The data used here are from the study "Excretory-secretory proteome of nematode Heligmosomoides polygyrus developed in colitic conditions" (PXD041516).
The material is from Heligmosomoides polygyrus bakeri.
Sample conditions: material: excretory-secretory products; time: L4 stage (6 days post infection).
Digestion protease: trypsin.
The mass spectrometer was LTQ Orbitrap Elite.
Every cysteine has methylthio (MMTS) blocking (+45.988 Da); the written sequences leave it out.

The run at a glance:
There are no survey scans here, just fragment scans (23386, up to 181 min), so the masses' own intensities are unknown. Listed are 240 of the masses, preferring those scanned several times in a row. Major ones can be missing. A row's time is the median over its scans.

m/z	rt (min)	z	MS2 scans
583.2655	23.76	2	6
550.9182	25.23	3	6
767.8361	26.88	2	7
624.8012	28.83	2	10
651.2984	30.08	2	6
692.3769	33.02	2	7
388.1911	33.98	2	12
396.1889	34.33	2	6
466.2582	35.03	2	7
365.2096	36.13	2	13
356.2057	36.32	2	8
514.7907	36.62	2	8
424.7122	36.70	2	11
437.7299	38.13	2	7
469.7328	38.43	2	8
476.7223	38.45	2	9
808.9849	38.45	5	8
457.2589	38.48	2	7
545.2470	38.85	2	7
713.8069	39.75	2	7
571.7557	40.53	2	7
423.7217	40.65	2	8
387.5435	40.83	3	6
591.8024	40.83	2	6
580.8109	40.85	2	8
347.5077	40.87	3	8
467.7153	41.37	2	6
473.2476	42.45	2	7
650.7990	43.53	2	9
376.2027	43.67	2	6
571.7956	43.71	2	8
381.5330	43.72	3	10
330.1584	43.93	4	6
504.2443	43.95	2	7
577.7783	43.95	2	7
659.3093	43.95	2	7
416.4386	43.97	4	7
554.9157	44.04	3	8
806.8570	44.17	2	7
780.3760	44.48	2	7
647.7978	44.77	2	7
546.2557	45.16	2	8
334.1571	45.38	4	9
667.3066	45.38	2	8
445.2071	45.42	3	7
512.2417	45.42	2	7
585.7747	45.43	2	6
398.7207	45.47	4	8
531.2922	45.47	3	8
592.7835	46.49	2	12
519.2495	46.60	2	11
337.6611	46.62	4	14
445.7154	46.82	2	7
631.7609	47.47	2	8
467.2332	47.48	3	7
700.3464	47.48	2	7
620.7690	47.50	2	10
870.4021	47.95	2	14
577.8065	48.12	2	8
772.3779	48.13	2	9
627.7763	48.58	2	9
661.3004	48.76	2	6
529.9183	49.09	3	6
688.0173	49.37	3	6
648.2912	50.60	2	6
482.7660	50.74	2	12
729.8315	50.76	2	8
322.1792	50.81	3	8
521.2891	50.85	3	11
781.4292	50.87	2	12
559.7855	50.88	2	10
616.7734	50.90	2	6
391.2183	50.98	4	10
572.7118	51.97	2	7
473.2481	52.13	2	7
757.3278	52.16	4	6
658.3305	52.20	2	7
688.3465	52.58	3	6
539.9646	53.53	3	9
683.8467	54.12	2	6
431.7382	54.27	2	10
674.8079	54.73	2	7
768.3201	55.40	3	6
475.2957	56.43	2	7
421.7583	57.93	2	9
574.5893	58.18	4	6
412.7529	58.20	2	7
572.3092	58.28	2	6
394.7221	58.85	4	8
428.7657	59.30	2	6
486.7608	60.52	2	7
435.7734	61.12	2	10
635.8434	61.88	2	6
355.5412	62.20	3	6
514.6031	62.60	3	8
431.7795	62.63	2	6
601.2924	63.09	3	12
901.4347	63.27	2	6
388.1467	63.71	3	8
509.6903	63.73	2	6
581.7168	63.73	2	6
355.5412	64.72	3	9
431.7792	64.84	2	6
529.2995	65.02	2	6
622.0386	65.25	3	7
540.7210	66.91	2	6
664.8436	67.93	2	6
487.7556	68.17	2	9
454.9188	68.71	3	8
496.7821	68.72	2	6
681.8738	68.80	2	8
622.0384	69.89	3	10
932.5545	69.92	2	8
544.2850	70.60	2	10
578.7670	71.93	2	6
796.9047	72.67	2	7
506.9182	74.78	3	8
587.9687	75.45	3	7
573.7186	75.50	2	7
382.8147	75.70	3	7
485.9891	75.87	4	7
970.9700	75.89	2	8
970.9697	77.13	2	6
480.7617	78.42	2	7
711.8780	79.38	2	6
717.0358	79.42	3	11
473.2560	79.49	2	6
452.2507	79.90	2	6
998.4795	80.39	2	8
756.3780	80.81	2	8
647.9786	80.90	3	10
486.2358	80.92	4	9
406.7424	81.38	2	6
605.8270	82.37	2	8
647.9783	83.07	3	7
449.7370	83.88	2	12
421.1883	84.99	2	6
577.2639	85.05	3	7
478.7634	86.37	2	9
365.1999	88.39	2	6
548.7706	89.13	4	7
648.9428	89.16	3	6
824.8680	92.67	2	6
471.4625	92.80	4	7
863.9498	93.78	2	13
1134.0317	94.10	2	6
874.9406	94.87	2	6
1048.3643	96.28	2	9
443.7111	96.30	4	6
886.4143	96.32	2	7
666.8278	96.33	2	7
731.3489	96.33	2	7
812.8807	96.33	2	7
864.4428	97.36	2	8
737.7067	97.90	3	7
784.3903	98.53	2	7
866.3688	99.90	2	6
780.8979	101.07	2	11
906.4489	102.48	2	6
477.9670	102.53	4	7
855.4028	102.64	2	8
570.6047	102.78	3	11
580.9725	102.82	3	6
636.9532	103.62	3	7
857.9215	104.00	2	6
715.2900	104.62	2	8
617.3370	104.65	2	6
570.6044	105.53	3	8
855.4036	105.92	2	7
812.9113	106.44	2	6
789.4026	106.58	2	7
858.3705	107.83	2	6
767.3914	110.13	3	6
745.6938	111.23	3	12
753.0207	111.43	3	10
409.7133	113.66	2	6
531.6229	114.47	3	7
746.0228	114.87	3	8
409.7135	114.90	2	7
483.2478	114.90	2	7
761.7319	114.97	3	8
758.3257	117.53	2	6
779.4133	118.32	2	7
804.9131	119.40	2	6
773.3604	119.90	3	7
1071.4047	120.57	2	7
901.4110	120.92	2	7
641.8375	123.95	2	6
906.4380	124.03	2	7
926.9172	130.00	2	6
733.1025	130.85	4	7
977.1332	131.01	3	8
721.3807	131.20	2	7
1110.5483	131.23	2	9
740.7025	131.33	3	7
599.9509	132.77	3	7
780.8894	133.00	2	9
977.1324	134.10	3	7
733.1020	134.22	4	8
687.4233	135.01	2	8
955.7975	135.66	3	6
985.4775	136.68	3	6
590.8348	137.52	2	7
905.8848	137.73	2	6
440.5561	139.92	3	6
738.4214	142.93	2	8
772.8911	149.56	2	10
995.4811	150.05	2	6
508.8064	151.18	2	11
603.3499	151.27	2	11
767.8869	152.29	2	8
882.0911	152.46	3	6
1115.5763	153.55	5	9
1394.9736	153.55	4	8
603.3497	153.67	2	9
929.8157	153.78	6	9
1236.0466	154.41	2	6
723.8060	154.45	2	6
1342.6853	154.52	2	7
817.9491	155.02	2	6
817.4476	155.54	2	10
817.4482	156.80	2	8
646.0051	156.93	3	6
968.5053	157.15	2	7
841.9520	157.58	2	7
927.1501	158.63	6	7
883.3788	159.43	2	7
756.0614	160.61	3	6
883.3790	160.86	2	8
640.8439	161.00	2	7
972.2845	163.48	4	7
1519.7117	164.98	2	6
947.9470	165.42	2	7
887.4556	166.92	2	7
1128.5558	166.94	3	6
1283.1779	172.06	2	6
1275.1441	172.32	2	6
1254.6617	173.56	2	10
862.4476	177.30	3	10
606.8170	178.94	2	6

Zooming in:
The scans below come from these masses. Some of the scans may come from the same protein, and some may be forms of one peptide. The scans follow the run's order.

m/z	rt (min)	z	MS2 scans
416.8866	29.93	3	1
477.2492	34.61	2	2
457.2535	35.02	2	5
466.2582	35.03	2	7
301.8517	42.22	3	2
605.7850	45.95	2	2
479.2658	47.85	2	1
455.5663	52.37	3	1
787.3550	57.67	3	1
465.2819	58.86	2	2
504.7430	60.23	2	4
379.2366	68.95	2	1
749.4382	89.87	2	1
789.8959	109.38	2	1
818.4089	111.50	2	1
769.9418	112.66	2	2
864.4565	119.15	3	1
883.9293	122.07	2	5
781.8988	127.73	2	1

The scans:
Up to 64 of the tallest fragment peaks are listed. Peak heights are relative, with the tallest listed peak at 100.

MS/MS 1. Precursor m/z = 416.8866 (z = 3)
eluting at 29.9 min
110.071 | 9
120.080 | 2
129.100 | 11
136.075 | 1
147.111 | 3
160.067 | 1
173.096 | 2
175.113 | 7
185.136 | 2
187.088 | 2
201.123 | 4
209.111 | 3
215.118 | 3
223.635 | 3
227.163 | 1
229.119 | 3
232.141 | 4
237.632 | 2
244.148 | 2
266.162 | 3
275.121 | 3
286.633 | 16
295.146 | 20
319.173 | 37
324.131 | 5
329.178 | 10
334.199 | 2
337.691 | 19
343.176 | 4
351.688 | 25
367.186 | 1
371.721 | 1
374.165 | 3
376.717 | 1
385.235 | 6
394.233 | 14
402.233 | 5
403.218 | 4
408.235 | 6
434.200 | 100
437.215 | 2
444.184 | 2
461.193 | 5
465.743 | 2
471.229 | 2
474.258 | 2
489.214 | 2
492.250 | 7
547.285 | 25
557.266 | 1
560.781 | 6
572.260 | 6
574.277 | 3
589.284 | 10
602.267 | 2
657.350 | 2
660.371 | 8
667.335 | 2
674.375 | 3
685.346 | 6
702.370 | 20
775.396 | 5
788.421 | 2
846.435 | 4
Assignments:
y2 +GR: 232.141
y3 +S: 319.173
y4 +D: 434.200
y5 +I: 547.285
y6 +L: 660.371
y7 +D: 775.396
y8 +A: 846.435
y9^2 +H: 492.250
y10^2 +H: 560.781
b2 +KH: 266.162
b3 +H: 403.218
b4 +A: 474.258
b4^2: 237.632
b5 +D: 589.284
b5^2: 295.146
b6 +L: 702.370
b6^2: 351.688
b7^2 +I: 408.235
b8^2 +D: 465.743
y2-NH3: 215.118
b4-NH3^2: 229.119
b5-NH3: 572.260
b5-NH3^2: 286.633
b6-NH3: 685.346
b6-NH3^2: 343.176
a6: 674.375
int(HAD): 324.131
int(HADL): 437.215
int(HHAD): 461.193
immonium H: 110.071
Best hit: KHHADLIDSGR (confidence 99%)
From: Protein-L-isoaspartate(D-aspartate) O-methyltransferase (HPBE_LOCUS8497, A0A3P7ZFG4)

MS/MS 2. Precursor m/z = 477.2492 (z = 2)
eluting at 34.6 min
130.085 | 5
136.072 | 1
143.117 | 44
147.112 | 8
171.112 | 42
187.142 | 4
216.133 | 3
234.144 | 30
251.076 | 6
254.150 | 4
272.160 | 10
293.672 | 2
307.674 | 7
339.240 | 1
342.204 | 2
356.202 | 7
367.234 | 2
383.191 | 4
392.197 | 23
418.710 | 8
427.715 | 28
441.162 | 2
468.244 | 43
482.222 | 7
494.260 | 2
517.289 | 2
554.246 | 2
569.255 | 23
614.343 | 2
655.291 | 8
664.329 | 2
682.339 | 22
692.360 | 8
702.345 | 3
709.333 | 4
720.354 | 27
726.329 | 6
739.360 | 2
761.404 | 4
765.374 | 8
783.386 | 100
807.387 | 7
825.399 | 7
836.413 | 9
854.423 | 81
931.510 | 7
Assignments:
y1 +K: 147.112
y2 +S: 234.144
y4 +PE(na): 482.222
y5 +S: 569.255
y6 +L: 682.339
y7 +T: 783.386
y7^2: 392.197
y8 +A: 854.423
y8^2: 427.715
b2 +VA: 171.112
b3 +T: 272.160
b7: 720.354
b8 +S: 807.387
y1-NH3: 130.085
y2-H2O: 216.133
y6-H2O: 664.329
y7-H2O: 765.374
y7-H2O^2: 383.191
y8-H2O: 836.413
y8-H2O^2: 418.710
b3-H2O: 254.150
b4-H2O: 367.234
b7-H2O: 702.345
a2: 143.117
a7: 692.360
precursor-H2O^2: 468.244
Best hit: VATLSPESK + a sodium ion in place of a proton (+21.982 Da) (site open) (confidence 90%)
From: Fatty-acid and retinol-binding protein 1 (Q962H2)

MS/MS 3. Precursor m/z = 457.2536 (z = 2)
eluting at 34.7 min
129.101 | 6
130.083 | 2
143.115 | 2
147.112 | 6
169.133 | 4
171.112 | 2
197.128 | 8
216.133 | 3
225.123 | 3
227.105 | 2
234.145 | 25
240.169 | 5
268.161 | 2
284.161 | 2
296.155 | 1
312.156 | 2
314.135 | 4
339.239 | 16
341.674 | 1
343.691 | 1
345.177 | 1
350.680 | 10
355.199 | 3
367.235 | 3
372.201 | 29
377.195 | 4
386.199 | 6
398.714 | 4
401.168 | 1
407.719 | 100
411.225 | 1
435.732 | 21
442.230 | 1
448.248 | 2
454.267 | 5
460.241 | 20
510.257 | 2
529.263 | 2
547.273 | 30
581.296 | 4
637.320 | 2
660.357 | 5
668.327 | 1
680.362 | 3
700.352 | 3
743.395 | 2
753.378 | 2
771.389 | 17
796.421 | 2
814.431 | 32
Relative to scan 2, this peptide measures about 39.99 Da lighter. The peaks in common include that scan's b2, y1 and y2. Shifted by that mass, divided by the ion's charge: scan 2's b7 to 680.362, y7 to 743.395, y7^2 to 372.201, y8 to 814.431, y8^2 to 407.719.
Assignments:
y1 +K: 147.112
y2 +S: 234.145
y4 +PE: 460.241
y5 +S: 547.273
y6 +L: 660.357
y7 +T(-h2o): 743.395
y7^2: 372.201
y8 +A: 814.431
y8^2: 407.719
b2 +VA: 171.112
b4 +T(-h2o)L: 367.235
b5 +S: 454.267
b7 +PE: 680.362
y1-H2O: 129.101
y2-H2O: 216.133
y3-H2O: 345.177
y4-H2O: 442.230
y5-H2O: 529.263
y8-H2O: 796.421
y8-H2O^2: 398.714
a2: 143.115
a4: 339.239
precursor-H2O^2: 448.248
int(T(-h2o)L-CO): 169.133
int(T(-h2o)L): 197.128
int(PE): 227.105
int(T(-h2o)LS): 284.161
int(SPE): 314.135
int(AT(-h2o)LS): 355.199
int(SPES): 401.168
Best hit: VAT(-h2o)LSPESK (confidence 90%)
From: Fatty-acid and retinol-binding protein 1 (Q962H2)

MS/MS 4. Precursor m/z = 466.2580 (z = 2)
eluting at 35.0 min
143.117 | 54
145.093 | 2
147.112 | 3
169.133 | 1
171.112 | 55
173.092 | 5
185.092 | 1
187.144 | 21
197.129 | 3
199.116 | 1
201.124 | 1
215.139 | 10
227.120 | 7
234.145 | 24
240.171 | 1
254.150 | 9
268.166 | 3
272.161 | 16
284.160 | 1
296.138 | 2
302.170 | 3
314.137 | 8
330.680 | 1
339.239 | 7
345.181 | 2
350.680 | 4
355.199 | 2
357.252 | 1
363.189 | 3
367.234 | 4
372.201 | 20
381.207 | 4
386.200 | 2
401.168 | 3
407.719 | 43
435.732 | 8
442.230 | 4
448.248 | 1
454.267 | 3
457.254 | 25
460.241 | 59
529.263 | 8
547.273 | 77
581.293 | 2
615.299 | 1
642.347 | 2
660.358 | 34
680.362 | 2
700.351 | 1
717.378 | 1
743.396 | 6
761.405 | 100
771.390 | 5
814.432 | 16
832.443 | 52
Compared with scan 3, the neutral mass is about 18.01 Da heavier. Shared peaks include that scan's b2, y1, y2, y4, y5 and y6. Moved by the same mass, divided by the ion's charge: that scan's y7 to 761.405, y7^2 to 381.207, y8 to 832.443.
Assignments:
y1 +K: 147.112
y2 +S: 234.145
y3 +E: 363.189
y4 +P: 460.241
y5 +S: 547.273
y6 +L: 660.358
y6^2: 330.680
y7 +T: 761.405
y7^2: 381.207
y8 +A: 832.443
b2 +VA: 171.112
b3 +T: 272.161
y3-H2O: 345.181
y4-H2O: 442.230
y5-H2O: 529.263
y6-H2O: 642.347
y7-H2O: 743.396
y7-H2O^2: 372.201
y8-H2O: 814.432
y8-H2O^2: 407.719
b3-H2O: 254.150
b4-H2O: 367.234
b5-H2O: 454.267
b7-H2O: 680.362
a2: 143.117
precursor-H2O^2: 457.254
int(AT): 173.092
int(SP): 185.092
int(TL-CO): 187.144
int(TL-H2O): 197.129
int(LS): 201.124
int(TL): 215.139
int(TLS-H2O): 284.160
int(TLS): 302.170
int(SPE): 314.137
int(SPES): 401.168
Best hit: VATLSPESK (confidence 99%)
From: Fatty-acid and retinol-binding protein 1 (Q962H2)

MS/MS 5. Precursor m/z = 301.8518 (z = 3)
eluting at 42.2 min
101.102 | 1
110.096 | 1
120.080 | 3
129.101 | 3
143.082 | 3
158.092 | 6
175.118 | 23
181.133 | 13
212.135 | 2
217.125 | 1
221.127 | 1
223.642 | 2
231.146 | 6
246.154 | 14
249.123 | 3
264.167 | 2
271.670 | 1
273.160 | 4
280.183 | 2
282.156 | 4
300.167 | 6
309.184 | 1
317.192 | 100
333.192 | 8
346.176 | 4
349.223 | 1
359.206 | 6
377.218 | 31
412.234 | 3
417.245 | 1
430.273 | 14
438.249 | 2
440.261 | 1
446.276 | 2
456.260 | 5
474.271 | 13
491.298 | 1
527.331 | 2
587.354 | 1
Assignments:
y1 +R: 175.118
y2 +A: 246.154
y3 +A: 317.192
y4 +I: 430.273
y5 +P: 527.331
y5^2: 264.167
b3 +KTF: 377.218
b4 +P: 474.271
b5 +I: 587.354
y1-NH3: 158.092
y3-NH3: 300.167
b3-H2O: 359.206
b4-H2O: 456.260
a3: 349.223
a4: 446.276
int(AA): 143.082
int(TF-CO): 221.127
int(TF): 249.123
int(TFP): 346.176
immonium F: 120.080
Best hit: KTFPIAAR (confidence 99%)
From: Fatty-acid and retinol-binding protein 1 (Q962H2)

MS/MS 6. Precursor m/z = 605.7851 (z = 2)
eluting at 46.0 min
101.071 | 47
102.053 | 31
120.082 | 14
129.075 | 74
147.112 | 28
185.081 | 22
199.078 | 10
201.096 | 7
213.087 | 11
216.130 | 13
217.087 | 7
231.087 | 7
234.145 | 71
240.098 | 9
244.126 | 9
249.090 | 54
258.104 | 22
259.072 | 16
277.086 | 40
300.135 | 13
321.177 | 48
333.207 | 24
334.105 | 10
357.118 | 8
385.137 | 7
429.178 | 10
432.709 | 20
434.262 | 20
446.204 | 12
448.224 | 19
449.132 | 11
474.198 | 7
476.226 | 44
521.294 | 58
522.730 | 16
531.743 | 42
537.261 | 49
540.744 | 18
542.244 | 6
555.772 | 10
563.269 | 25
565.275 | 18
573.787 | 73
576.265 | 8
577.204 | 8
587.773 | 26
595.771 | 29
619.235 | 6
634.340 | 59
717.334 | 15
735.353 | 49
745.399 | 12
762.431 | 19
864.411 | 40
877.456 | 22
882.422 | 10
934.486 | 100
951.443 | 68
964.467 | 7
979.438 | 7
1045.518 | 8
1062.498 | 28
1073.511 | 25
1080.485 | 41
Assignments:
y1 +K: 147.112
y2 +S: 234.145
y3 +S: 321.177
y4 +L: 434.262
y5 +S: 521.294
y7 +QL: 762.431
y8 +D: 877.456
y9 +G: 934.486
b2 +M(ox)E: 277.086
b3 +G: 334.105
b4 +D: 449.132
y2-H2O: 216.130
y7-NH3: 745.399
y10-H2O: 1045.518
b2-CH4SO: 213.087
b2-H2O: 259.072
b4-CH4SO: 385.137
a2: 249.090
precursor-CH4SO^2: 573.787
immonium Q: 101.071
immonium E: 102.053
Best hit: M(ox)EGDQLSLSSK (confidence 99%)
From: Lipocln_cytosolic_FA-bd_dom domain-containing protein (HPBE_LOCUS12866, A0A183FWN1)

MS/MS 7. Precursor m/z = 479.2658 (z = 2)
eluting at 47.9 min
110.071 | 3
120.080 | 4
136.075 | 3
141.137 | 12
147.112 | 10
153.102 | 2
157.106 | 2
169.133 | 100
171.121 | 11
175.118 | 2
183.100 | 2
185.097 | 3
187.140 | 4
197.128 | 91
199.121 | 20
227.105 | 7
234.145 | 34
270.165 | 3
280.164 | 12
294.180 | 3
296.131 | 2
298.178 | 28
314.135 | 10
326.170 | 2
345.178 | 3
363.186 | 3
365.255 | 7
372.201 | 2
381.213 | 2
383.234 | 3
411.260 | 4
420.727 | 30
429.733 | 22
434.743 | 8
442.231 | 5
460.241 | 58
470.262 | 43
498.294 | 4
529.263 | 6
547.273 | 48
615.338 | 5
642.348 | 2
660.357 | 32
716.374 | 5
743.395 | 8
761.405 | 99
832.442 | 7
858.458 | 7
Relative to scan 4, the neutral mass is about 26.02 Da heavier. Shared peaks include scan 4's y1, y2, y3, y4, y5, y6, y7 and y8. Shifted by that mass: that scan's b2 to 197.128, b3 to 298.178.
Assignments:
y1 +K: 147.112
y2 +S: 234.145
y3 +E: 363.186
y4 +P: 460.241
y5 +S: 547.273
y6 +L: 660.357
y7 +T: 761.405
y8 +A: 832.442
b2 +(+26)-VA: 197.128
b3 +T: 298.178
b4 +L: 411.260
b5 +S: 498.294
y3-H2O: 345.178
y4-H2O: 442.231
y5-H2O: 529.263
y6-H2O: 642.348
y7-H2O: 743.395
y7-H2O^2: 372.201
b3-H2O: 280.164
a2: 169.133
precursor-H2O^2: 470.262
int(PE): 227.105
int(SPE): 314.135
Best hit: (+26)-VATLSPESK (confidence 80%)
From: Fatty-acid and retinol-binding protein 1 (Q962H2), if the peptide is right

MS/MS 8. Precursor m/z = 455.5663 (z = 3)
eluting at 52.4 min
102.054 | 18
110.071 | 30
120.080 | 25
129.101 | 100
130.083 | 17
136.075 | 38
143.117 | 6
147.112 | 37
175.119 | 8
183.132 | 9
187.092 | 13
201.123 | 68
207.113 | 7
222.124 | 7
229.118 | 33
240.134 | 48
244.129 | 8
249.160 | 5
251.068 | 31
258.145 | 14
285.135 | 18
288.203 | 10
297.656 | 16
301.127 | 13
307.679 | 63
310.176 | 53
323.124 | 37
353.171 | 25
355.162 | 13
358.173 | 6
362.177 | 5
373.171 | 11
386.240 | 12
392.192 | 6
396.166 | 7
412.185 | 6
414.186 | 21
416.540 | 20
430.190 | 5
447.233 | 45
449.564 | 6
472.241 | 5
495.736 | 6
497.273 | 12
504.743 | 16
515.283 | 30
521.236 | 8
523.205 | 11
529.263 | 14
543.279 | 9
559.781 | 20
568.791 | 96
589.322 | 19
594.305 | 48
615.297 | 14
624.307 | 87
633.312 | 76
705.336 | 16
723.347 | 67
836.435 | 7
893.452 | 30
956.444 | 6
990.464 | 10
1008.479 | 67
Assignments:
y1 +K: 147.112
y2 +Y: 310.176
y3 +H: 447.233
y4 +F: 594.305
y4^2: 297.656
y5 +E: 723.347
y5^2: 362.177
y6 +I: 836.435
y7 +G: 893.452
y8 +D: 1008.479
y8^2: 504.743
y9^2 +K: 568.791
y10^2 +E: 633.312
b2 +VE: 229.118
b4 +KD: 472.241
b5 +G: 529.263
y1-H2O: 129.101
y5-H2O: 705.336
y5-H2O^2: 353.171
y8-H2O: 990.464
y8-H2O^2: 495.736
y9-H2O^2: 559.781
y10-H2O^2: 624.307
a2: 201.123
precursor-H2O^3: 449.564
int(EK-H2O): 240.134
int(KD): 244.129
int(EK): 258.145
int(FH): 285.135
int(HY): 301.127
int(EKD-H2O): 355.162
int(EKD): 373.171
immonium E: 102.054
immonium H: 110.071
immonium F: 120.080
immonium Y: 136.075
Best hit: VEKDGIEFHYK (confidence 99%)
From: Lipocln_cytosolic_FA-bd_dom domain-containing protein (HPBE_LOCUS12866, A0A183FWN1)

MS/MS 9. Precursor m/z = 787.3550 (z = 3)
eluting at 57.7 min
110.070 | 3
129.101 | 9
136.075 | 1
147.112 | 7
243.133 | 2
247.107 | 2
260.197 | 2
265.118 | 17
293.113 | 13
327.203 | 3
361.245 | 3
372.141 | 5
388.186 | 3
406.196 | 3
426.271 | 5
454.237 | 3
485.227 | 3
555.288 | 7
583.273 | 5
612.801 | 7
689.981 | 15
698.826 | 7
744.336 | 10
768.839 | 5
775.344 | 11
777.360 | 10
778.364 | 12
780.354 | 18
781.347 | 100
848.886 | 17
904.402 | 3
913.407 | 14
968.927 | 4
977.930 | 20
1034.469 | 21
Assignments:
y1 +K: 147.112
y2 +L: 260.197
y3 +T: 361.245
y8^2: 454.237
y10^2 +TT: 555.288
y11^2 +D: 612.801
y13^2 +GD: 698.826
y14^2 +Y: 780.354
y15^2 +H: 848.886
y16^2 +E: 913.407
y17^2 +E: 977.930
y18^2 +L: 1034.469
y18^3: 689.981
y19^3 +Y: 744.336
b2 +EY: 293.113
b3 +L: 406.196
y1-H2O: 129.101
y16-H2O^2: 904.402
y17-H2O^2: 968.927
b3-H2O: 388.186
a2: 265.118
precursor-H2O^3: 781.347
int(LE): 243.133
immonium H: 110.070
immonium Y: 136.075
Best hit: EYLEEHYGDDTTKDESSTLK (confidence 99%)
From: Proteasome subunit alpha type (HPBE_LOCUS10695, A0A183FS25)

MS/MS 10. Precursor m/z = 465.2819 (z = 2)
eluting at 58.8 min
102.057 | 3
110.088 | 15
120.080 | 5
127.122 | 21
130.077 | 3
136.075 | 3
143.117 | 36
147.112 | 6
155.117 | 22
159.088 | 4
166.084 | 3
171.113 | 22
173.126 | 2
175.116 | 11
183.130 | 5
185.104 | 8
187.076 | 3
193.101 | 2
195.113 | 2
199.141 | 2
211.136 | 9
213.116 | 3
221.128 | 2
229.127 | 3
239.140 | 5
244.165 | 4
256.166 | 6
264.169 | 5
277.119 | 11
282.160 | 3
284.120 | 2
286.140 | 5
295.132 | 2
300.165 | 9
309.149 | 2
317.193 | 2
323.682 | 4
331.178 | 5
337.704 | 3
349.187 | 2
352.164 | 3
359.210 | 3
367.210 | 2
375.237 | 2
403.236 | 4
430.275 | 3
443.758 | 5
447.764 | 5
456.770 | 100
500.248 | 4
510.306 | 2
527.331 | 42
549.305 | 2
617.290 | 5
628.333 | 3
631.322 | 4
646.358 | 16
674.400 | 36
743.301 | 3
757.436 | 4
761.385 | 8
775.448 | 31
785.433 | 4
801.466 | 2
Compared with scan 5, this peptide measures about 26.02 Da heavier. Recurring here: that scan's y1, y3, y4, y5 and y5^2. Shifted by that mass: that scan's b3 to 403.236.
Assignments:
y1 +R: 175.116
y3 +AA: 317.193
y4 +I: 430.275
y5 +P: 527.331
y5^2: 264.169
y6 +F: 674.400
y6^2: 337.704
y7 +T: 775.448
b1 +(+26)-K: 155.117
b2 +T: 256.166
b3 +F: 403.236
y2-NH3: 229.127
y3-NH3: 300.165
y5-NH3: 510.306
y7-H2O: 757.436
b2-NH3: 239.140
a1: 127.122
a3: 375.237
precursor-NH3^2: 456.770
immonium F: 120.080
Best hit: (+26)-KTFPIAAR (confidence 85%)
From: Fatty-acid and retinol-binding protein 1 (Q962H2)

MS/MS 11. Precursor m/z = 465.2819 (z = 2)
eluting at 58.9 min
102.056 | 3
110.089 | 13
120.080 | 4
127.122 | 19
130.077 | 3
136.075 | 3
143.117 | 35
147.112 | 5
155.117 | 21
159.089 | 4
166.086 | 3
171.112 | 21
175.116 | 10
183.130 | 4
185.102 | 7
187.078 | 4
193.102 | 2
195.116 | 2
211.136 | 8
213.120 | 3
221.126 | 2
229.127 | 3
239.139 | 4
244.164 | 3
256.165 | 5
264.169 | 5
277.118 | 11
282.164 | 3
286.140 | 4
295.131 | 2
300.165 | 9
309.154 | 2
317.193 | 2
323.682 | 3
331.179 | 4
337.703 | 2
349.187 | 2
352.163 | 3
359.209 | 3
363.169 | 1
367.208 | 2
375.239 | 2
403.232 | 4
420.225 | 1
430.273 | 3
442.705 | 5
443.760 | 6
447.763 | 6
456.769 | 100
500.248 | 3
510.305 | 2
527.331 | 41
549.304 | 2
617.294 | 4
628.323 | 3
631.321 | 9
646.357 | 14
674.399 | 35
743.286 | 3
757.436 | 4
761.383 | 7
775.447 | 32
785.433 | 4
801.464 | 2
The same precursor as scan 10 and at about the same time. Recurring here: that scan's y1, y3, y4, y5, y5^2, y6, y6^2 and y7.
Assignments:
y1 +R: 175.116
y3 +AA: 317.193
y4 +I: 430.273
y5 +P: 527.331
y5^2: 264.169
y6 +F: 674.399
y6^2: 337.703
y7 +T: 775.447
b1 +(+26)-K: 155.117
b2 +T: 256.165
b3 +F: 403.232
y2-NH3: 229.127
y3-NH3: 300.165
y5-NH3: 510.305
y7-H2O: 757.436
b2-NH3: 239.139
a1: 127.122
a3: 375.239
precursor-NH3^2: 456.769
immonium F: 120.080
Best hit: (+26)-KTFPIAAR (confidence 85%)
From: Fatty-acid and retinol-binding protein 1 (Q962H2)

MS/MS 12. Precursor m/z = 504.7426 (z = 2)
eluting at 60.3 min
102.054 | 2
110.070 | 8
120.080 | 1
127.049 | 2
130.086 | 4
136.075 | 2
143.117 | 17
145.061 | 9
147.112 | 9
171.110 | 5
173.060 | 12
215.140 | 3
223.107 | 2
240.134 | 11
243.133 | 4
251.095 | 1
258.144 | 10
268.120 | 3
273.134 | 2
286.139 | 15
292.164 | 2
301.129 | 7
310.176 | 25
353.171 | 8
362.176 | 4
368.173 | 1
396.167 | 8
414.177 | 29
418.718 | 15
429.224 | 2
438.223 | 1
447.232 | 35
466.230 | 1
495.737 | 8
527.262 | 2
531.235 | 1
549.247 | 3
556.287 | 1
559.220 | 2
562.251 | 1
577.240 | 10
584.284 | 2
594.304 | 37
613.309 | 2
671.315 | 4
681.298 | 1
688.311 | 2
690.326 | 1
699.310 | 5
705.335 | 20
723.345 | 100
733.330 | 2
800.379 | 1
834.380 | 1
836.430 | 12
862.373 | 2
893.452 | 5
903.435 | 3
Against scan 8, the neutral mass is about 356.21 Da lighter. Shared peaks include that scan's y1, y2, y3, y4, y5, y5^2, y6 and y7.
Assignments:
y1 +K: 147.112
y2 +Y: 310.176
y3 +H: 447.232
y4 +F: 594.304
y5 +E: 723.345
y5^2: 362.176
y6 +I: 836.430
y6^2: 418.718
y7 +G: 893.452
b3 +DGI: 286.139
b5 +EF: 562.251
b6 +H: 699.310
b7 +Y: 862.373
y1-NH3: 130.086
y2-H2O: 292.164
y3-H2O: 429.224
y5-H2O: 705.335
y5-H2O^2: 353.171
y7-H2O^2: 438.223
b6-H2O: 681.298
a2: 145.061
a3: 258.144
a6: 671.315
a7: 834.380
precursor-H2O^2: 495.737
int(IE-CO): 215.140
int(IE): 243.133
int(HY-CO): 273.134
int(HY): 301.129
int(EFH-H2O): 396.167
int(EFH): 414.177
int(IEFH): 527.262
int(EFHY): 577.240
immonium E: 102.054
immonium H: 110.070
immonium F: 120.080
immonium Y: 136.075
Best hit: DGIEFHYK (confidence 99%)
From: Lipocln_cytosolic_FA-bd_dom domain-containing protein (HPBE_LOCUS12866, A0A183FWN1)

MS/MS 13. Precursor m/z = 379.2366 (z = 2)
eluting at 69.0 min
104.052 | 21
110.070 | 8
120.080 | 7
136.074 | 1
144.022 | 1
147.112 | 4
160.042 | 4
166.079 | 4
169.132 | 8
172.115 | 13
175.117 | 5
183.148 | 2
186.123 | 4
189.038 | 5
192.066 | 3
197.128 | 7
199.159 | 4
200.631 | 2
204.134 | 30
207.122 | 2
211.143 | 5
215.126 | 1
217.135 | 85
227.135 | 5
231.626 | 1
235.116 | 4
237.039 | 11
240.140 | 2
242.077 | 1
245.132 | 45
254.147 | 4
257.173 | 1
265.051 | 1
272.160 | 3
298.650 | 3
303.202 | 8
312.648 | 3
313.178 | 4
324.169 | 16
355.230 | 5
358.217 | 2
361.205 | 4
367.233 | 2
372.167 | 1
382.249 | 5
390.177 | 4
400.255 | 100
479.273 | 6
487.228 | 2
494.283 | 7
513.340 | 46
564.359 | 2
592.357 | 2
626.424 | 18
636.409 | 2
Assignments:
y1 +K: 147.112
y2 +G: 204.134
y3 +V: 303.202
y4 +P: 400.255
y4^2: 200.631
y5 +I: 513.340
y5^2: 257.173
y6 +L: 626.424
b2 +ML: 245.132
b3 +I: 358.217
y2-H2O: 186.123
a2: 217.135
int(PV-CO): 169.132
int(IP-CO): 183.148
int(PV): 197.128
int(IP): 211.143
int(PVG): 254.147
int(IPVG): 367.233
immonium M: 104.052
Best hit: MLIPVGK (confidence 99%)
From: Protein-L-isoaspartate(D-aspartate) O-methyltransferase (HPBE_LOCUS8497, A0A3P7ZFG4)

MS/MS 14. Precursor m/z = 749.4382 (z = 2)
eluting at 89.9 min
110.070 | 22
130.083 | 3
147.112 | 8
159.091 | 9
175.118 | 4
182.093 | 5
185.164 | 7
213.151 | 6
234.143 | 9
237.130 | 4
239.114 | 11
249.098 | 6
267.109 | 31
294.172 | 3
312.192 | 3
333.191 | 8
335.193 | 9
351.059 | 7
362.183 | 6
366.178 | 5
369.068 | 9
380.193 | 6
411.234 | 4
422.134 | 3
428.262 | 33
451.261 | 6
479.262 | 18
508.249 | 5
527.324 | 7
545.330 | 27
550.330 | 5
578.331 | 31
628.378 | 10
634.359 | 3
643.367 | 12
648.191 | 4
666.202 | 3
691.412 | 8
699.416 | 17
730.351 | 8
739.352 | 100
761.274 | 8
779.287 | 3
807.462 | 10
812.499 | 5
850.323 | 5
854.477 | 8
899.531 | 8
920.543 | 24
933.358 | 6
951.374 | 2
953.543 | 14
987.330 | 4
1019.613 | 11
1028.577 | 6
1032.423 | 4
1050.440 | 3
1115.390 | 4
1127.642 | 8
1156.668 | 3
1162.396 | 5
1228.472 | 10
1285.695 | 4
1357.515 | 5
Assignments:
y1 +K: 147.112
y2 +S: 234.143
y3 +T: 335.193
y5 +PL: 545.330
y7 +YV: 807.462
y8 +I: 920.543
y9 +V: 1019.613
y10 +H: 1156.668
y11^2 +E: 643.367
b4: 479.262
b5 +V: 578.331
b6 +I: 691.412
b7 +Y: 854.477
b8 +V: 953.543
y5-H2O: 527.324
y11-H2O^2: 634.359
a2: 185.164
int(PLT): 312.192
int(IEH-H2O): 362.183
int(EHV): 366.178
int(IEH): 380.193
immonium H: 110.070
Best hit: VIEHVIYVPLTSK (confidence 99%)
From: Protein-L-isoaspartate(D-aspartate) O-methyltransferase (HPBE_LOCUS8497, A0A3P7ZFG4)

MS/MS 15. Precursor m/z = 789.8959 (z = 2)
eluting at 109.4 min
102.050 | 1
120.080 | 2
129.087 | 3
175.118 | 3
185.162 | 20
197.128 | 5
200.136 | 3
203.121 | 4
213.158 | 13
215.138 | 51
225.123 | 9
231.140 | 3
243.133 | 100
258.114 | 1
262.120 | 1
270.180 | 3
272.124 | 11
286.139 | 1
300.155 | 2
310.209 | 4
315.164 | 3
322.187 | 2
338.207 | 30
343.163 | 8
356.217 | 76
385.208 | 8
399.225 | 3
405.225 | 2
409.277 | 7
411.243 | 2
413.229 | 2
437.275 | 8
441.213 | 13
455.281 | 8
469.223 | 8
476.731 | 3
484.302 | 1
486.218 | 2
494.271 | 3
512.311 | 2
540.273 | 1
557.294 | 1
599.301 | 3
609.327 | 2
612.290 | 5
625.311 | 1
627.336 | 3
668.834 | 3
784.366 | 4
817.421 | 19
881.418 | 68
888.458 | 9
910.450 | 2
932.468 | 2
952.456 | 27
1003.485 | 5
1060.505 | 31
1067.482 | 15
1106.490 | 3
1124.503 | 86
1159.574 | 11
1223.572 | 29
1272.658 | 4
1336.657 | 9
Assignments:
y1 +R: 175.118
y2 +F: 322.187
y3 +M(ox): 469.223
y6 +SLD: 784.366
y7 +P: 881.418
y7^2: 441.213
y8 +A: 952.456
y8^2: 476.731
y9 +D: 1067.482
y10 +G: 1124.503
y11 +V: 1223.572
y11^2: 612.290
y12 +L: 1336.657
y12^2: 668.834
b2 +Q(deam)I: 243.133
b3 +L: 356.217
b5 +VG: 512.311
b6 +D: 627.336
y3-CH4SO: 405.225
y7-CH4SO: 817.421
y8-CH4SO: 888.458
y9-CH4SO: 1003.485
y10-CH4SO: 1060.505
y10-H2O: 1106.490
y11-CH4SO: 1159.574
y12-CH4SO: 1272.658
b2-H2O: 225.123
b3-H2O: 338.207
b4-H2O: 437.275
b6-H2O: 609.327
a2: 215.138
int(LV): 213.158
int(LVG): 270.180
int(VGD): 272.124
int(VGDA): 343.163
int(LVGD): 385.208
immonium F: 120.080
Best hit: Q(deam)ILVGDAPSLDM(ox)FR (confidence 99%)
From: Fatty-acid and retinol-binding protein 1 (Q962H2)

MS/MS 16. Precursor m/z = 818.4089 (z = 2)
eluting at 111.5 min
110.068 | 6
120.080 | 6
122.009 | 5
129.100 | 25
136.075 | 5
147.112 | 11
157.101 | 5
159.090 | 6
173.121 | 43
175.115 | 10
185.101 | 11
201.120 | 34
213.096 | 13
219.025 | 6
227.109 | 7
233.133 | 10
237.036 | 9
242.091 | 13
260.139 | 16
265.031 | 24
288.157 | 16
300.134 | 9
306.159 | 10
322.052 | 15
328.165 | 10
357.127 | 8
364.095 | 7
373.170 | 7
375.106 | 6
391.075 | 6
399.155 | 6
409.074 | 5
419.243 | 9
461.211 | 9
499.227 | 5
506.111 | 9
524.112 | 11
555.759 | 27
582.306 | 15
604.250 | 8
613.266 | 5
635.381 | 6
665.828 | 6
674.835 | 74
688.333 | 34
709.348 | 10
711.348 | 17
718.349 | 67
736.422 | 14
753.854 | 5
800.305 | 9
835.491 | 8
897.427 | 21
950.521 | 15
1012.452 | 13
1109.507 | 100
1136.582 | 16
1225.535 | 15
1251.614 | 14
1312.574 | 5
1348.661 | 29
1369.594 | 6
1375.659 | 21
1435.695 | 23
Assignments:
y1 +K: 147.112
y5: 635.381
y6 +T: 736.422
y7 +V: 835.491
y8 +D: 950.521
y10 +GE: 1136.582
y11 +D: 1251.614
y12 +P: 1348.661
y12^2: 674.835
y13 +S: 1435.695
y13^2: 718.349
b2 +TV: 201.120
b3 +S: 288.157
y12-H2O^2: 665.828
y13-H2O^2: 709.348
immonium F: 120.080
Best hit: TVSPDGEDVTFDLLK (confidence 99%)
From: Lipocln_cytosolic_FA-bd_dom domain-containing protein (HPBE_LOCUS12866, A0A183FWN1)

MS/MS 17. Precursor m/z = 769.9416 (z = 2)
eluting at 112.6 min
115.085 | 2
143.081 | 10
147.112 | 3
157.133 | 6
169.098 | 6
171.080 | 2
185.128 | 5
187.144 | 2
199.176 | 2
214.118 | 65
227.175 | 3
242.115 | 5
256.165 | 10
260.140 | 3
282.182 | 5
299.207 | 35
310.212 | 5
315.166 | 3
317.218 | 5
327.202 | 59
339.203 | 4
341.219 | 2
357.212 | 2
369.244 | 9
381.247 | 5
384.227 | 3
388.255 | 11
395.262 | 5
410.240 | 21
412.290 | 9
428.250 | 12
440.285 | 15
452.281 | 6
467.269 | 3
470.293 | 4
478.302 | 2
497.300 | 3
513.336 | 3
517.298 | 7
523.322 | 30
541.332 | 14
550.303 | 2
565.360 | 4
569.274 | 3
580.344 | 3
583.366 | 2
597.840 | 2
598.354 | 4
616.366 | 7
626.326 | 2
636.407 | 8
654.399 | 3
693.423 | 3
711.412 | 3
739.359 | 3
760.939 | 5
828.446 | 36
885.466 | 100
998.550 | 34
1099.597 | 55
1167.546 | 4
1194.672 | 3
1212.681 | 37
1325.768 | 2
Assignments:
y1 +K: 147.112
y3 +GL: 317.218
y4 +A: 388.255
y5 +E: 517.298
y6 +V: 616.366
y8 +PD: 828.446
y9 +G: 885.466
y10 +L: 998.550
y11 +T: 1099.597
y11^2: 550.303
y12 +L: 1212.681
y13 +I: 1325.768
b2 +AA: 143.081
b3 +A: 214.118
b4 +I: 327.202
b5 +L: 440.285
b6 +T: 541.332
y3-H2O: 299.207
y6-H2O: 598.354
y12-H2O: 1194.672
y12-H2O^2: 597.840
b6-H2O: 523.322
b7-H2O: 636.407
b8-H2O: 693.423
a2: 115.085
a5: 412.290
a6: 513.336
precursor-H2O^2: 760.939
int(AI-CO): 157.133
int(AI): 185.128
int(IL): 227.175
int(AAI): 256.165
Best hit: AAAILTLGPDVEAGLK (confidence 99%)
From: Lipocln_cytosolic_FA-bd_dom domain-containing protein (HPBE_LOCUS12866, A0A183FWN1)

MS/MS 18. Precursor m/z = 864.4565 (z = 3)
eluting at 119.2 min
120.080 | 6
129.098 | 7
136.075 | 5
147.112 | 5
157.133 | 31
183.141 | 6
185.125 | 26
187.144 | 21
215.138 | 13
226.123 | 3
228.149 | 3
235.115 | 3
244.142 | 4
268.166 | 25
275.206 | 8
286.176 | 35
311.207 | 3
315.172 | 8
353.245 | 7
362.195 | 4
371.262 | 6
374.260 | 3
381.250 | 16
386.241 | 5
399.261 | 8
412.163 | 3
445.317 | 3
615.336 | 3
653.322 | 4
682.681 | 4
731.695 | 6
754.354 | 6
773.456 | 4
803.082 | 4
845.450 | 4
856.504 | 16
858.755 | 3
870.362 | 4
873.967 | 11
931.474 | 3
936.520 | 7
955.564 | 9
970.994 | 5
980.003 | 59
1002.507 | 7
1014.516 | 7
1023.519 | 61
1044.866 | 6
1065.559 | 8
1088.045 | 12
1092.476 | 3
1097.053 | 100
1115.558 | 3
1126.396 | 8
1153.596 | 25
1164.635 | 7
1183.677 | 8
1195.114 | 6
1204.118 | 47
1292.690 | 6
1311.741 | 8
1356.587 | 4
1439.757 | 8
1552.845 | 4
Assignments:
y1 +K: 147.112
y2 +K: 275.206
y4 +AV: 445.317
y7 +AQE: 773.456
y8 +Y: 936.520
y9 +E: 1065.559
y10 +V: 1164.635
y11 +Q: 1292.690
y12 +F: 1439.757
y13 +L: 1552.845
y15^2 +GH: 873.967
y16^2 +D: 931.474
y17^2 +P: 980.003
y18^2 +S: 1023.519
y19^2 +F: 1097.053
y20^2 +I: 1153.596
y21^2 +T: 1204.118
y21^3: 803.082
b2 +AI: 185.125
b3 +T: 286.176
b4 +I: 399.261
b8: 845.450
y17-H2O^2: 970.994
y18-H2O^2: 1014.516
y19-H2O^2: 1088.045
y21-H2O^2: 1195.114
b3-H2O: 268.166
b4-H2O: 381.250
a2: 157.133
int(IT-CO): 187.144
int(IT): 215.138
immonium F: 120.080
immonium Y: 136.075
Best hit: AITIFSPDGHLFQVEYAQEAVKK (confidence 99%)
From: Proteasome subunit alpha type (HPBE_LOCUS10695, A0A183FS25)

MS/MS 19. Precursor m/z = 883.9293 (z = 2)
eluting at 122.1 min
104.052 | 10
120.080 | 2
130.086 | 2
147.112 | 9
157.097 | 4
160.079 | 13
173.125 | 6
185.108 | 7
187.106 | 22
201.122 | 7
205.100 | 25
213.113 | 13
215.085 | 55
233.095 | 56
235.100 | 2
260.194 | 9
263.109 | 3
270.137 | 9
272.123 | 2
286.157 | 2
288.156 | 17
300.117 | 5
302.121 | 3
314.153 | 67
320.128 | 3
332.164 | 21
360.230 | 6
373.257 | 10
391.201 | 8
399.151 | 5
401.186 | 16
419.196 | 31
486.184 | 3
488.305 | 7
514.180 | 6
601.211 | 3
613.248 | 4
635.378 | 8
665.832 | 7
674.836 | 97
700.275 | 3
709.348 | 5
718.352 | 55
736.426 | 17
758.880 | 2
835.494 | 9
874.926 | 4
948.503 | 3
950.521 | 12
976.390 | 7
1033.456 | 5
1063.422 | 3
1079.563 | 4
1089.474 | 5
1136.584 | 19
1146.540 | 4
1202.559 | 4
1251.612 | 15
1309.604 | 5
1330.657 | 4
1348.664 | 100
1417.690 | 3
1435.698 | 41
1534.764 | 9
Relative to scan 16, this peptide measures about 131.04 Da heavier. Recurring here: that scan's y7, y8, y10, y11, y12, y12^2, y13 and y13^2. Moved by the same mass: scan 16's b2 to 332.164 (b3 here), b3 to 419.196 (b4 here).
Assignments:
y1 +K: 147.112
y2 +L: 260.194
y4 +DL: 488.305
y5 +F: 635.378
y6 +T: 736.426
y7 +V: 835.494
y8 +D: 950.521
y9 +E: 1079.563
y10 +G: 1136.584
y11 +D: 1251.612
y12 +P: 1348.664
y12^2: 674.836
y13 +S: 1435.698
y13^2: 718.352
y14 +V: 1534.764
b2 +MT: 233.095
b3 +V: 332.164
b4 +S: 419.196
y1-NH3: 130.086
y12-H2O: 1330.657
y12-H2O^2: 665.832
y13-H2O: 1417.690
y13-H2O^2: 709.348
y14-H2O^2: 758.880
b2-H2O: 215.085
b3-H2O: 314.153
b4-H2O: 401.186
a2: 205.100
a4: 391.201
precursor-H2O^2: 874.926
int(VS): 187.106
int(TV): 201.122
int(TVS): 288.156
int(SPD): 300.117
int(PDGE): 399.151
int(PDGED): 514.180
int(PDGEDV): 613.248
immonium M: 104.052
immonium F: 120.080
Best hit: MTVSPDGEDVTFDLLK (confidence 99%)
From: Lipocln_cytosolic_FA-bd_dom domain-containing protein (HPBE_LOCUS12866, A0A183FWN1)
Probably mixed in: VLFVYINTDVEDNAR [z=2] - b3 360.230, y9 1033.456, y10 1146.540, y11 1309.604

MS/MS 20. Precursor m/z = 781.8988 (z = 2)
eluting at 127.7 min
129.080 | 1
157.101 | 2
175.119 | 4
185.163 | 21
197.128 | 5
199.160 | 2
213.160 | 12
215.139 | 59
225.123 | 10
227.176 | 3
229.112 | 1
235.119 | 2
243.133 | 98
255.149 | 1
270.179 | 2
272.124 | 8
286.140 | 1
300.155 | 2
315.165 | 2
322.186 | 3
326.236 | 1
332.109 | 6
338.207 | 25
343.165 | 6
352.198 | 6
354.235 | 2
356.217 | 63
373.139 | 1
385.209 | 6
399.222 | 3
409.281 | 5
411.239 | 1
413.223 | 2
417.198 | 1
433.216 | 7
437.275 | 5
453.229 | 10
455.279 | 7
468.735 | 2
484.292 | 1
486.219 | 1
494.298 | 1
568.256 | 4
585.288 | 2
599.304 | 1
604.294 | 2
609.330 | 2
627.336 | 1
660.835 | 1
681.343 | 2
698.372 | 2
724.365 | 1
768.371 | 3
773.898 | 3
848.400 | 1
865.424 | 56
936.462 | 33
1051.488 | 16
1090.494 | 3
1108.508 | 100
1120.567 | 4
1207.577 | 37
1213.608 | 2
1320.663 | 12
Compared with scan 15, this peptide measures about 15.99 Da lighter. The peaks in common include scan 15's b2, b3, b6, y1 and y2. Moved by the same mass, divided by the ion's charge: scan 15's y3 to 453.229, y6 to 768.371, y7 to 865.424, y7^2 to 433.216, y8 to 936.462.
Assignments:
y1 +R: 175.119
y2 +F: 322.186
y3 +M: 453.229
y4 +D: 568.256
y5 +L: 681.343
y6 +S: 768.371
y7 +P: 865.424
y7^2: 433.216
y8 +A: 936.462
y8^2: 468.735
y9 +D: 1051.488
y10 +G: 1108.508
y11 +V: 1207.577
y11^2: 604.294
y12 +L: 1320.663
y12^2: 660.835
b2 +Q(deam)I: 243.133
b3 +L: 356.217
b6 +VGD: 627.336
b7 +A: 698.372
y7-NH3: 848.400
y10-H2O: 1090.494
b2-H2O: 225.123
b3-H2O: 338.207
b4-H2O: 437.275
b5-H2O: 494.298
b6-H2O: 609.330
a2: 215.139
int(LV-CO): 185.163
int(LV): 213.160
int(IL): 227.176
int(LVG): 270.179
int(VGD): 272.124
int(LVGD): 385.209
Best hit: Q(deam)ILVGDAPSLDMFR (confidence 99%)
From: Fatty-acid and retinol-binding protein 1 (Q962H2)

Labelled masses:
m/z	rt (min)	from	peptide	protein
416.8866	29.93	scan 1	KHHADLIDSGR	Protein-L-isoaspartate(D-aspartate) O-methyltransferase (A0A3P7ZFG4)
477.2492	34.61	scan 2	VATLSPESK and a sodium ion in place of a proton (+21.982 Da), position not fixed by the fragments	Fatty-acid and retinol-binding protein 1 (Q962H2)
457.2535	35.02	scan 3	VAT(-h2o)LSPESK	Fatty-acid and retinol-binding protein 1 (Q962H2)
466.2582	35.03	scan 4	VATLSPESK	Fatty-acid and retinol-binding protein 1 (Q962H2)
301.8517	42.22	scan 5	KTFPIAAR	Fatty-acid and retinol-binding protein 1 (Q962H2)
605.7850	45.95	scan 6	M(ox)EGDQLSLSSK	Lipocln_cytosolic_FA-bd_dom domain-containing protein (A0A183FWN1)
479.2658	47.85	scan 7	(+26)-VATLSPESK (uncertain)	Fatty-acid and retinol-binding protein 1 (Q962H2), if the peptide is right
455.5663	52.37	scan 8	VEKDGIEFHYK	Lipocln_cytosolic_FA-bd_dom domain-containing protein (A0A183FWN1)
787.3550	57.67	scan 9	EYLEEHYGDDTTKDESSTLK	Proteasome subunit alpha type (A0A183FS25)
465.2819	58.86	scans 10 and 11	(+26)-KTFPIAAR	Fatty-acid and retinol-binding protein 1 (Q962H2)
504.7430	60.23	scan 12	DGIEFHYK	Lipocln_cytosolic_FA-bd_dom domain-containing protein (A0A183FWN1)
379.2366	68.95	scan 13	MLIPVGK	Protein-L-isoaspartate(D-aspartate) O-methyltransferase (A0A3P7ZFG4)
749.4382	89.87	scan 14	VIEHVIYVPLTSK	Protein-L-isoaspartate(D-aspartate) O-methyltransferase (A0A3P7ZFG4)
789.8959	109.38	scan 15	Q(deam)ILVGDAPSLDM(ox)FR	Fatty-acid and retinol-binding protein 1 (Q962H2)
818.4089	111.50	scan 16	TVSPDGEDVTFDLLK	Lipocln_cytosolic_FA-bd_dom domain-containing protein (A0A183FWN1)
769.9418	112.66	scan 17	AAAILTLGPDVEAGLK	Lipocln_cytosolic_FA-bd_dom domain-containing protein (A0A183FWN1)
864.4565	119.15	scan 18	AITIFSPDGHLFQVEYAQEAVKK	Proteasome subunit alpha type (A0A183FS25)
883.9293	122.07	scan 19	MTVSPDGEDVTFDLLK	Lipocln_cytosolic_FA-bd_dom domain-containing protein (A0A183FWN1)
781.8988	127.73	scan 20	Q(deam)ILVGDAPSLDMFR	Fatty-acid and retinol-binding protein 1 (Q962H2)

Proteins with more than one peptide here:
- Scans 1, 13 and 14: 3 peptides of Protein-L-isoaspartate(D-aspartate) O-methyltransferase (HPBE_LOCUS8497, A0A3P7ZFG4). These scans cover residues 117-127, 171-177 and 198-210 of its 218 residues.
- Scans 2, 3, 4, 5, 10, 11, 15 and 20: 3 peptides of Fatty-acid and retinol-binding protein 1 (Q962H2). These scans cover residues 94-102, 118-131 and 154-161 of its 170 residues. Scan 7 may belong here too.
- Scans 6, 8, 12, 16, 17 and 19: 6 peptides of Lipocln_cytosolic_FA-bd_dom domain-containing protein (HPBE_LOCUS12866, A0A183FWN1). These scans cover residues 22-37 and 57-94 of its 108 residues.
- Scans 9 and 18: 2 peptides of Proteasome subunit alpha type (HPBE_LOCUS10695, A0A183FS25). These scans cover residues 7-29 and 171-190 of its 205 residues.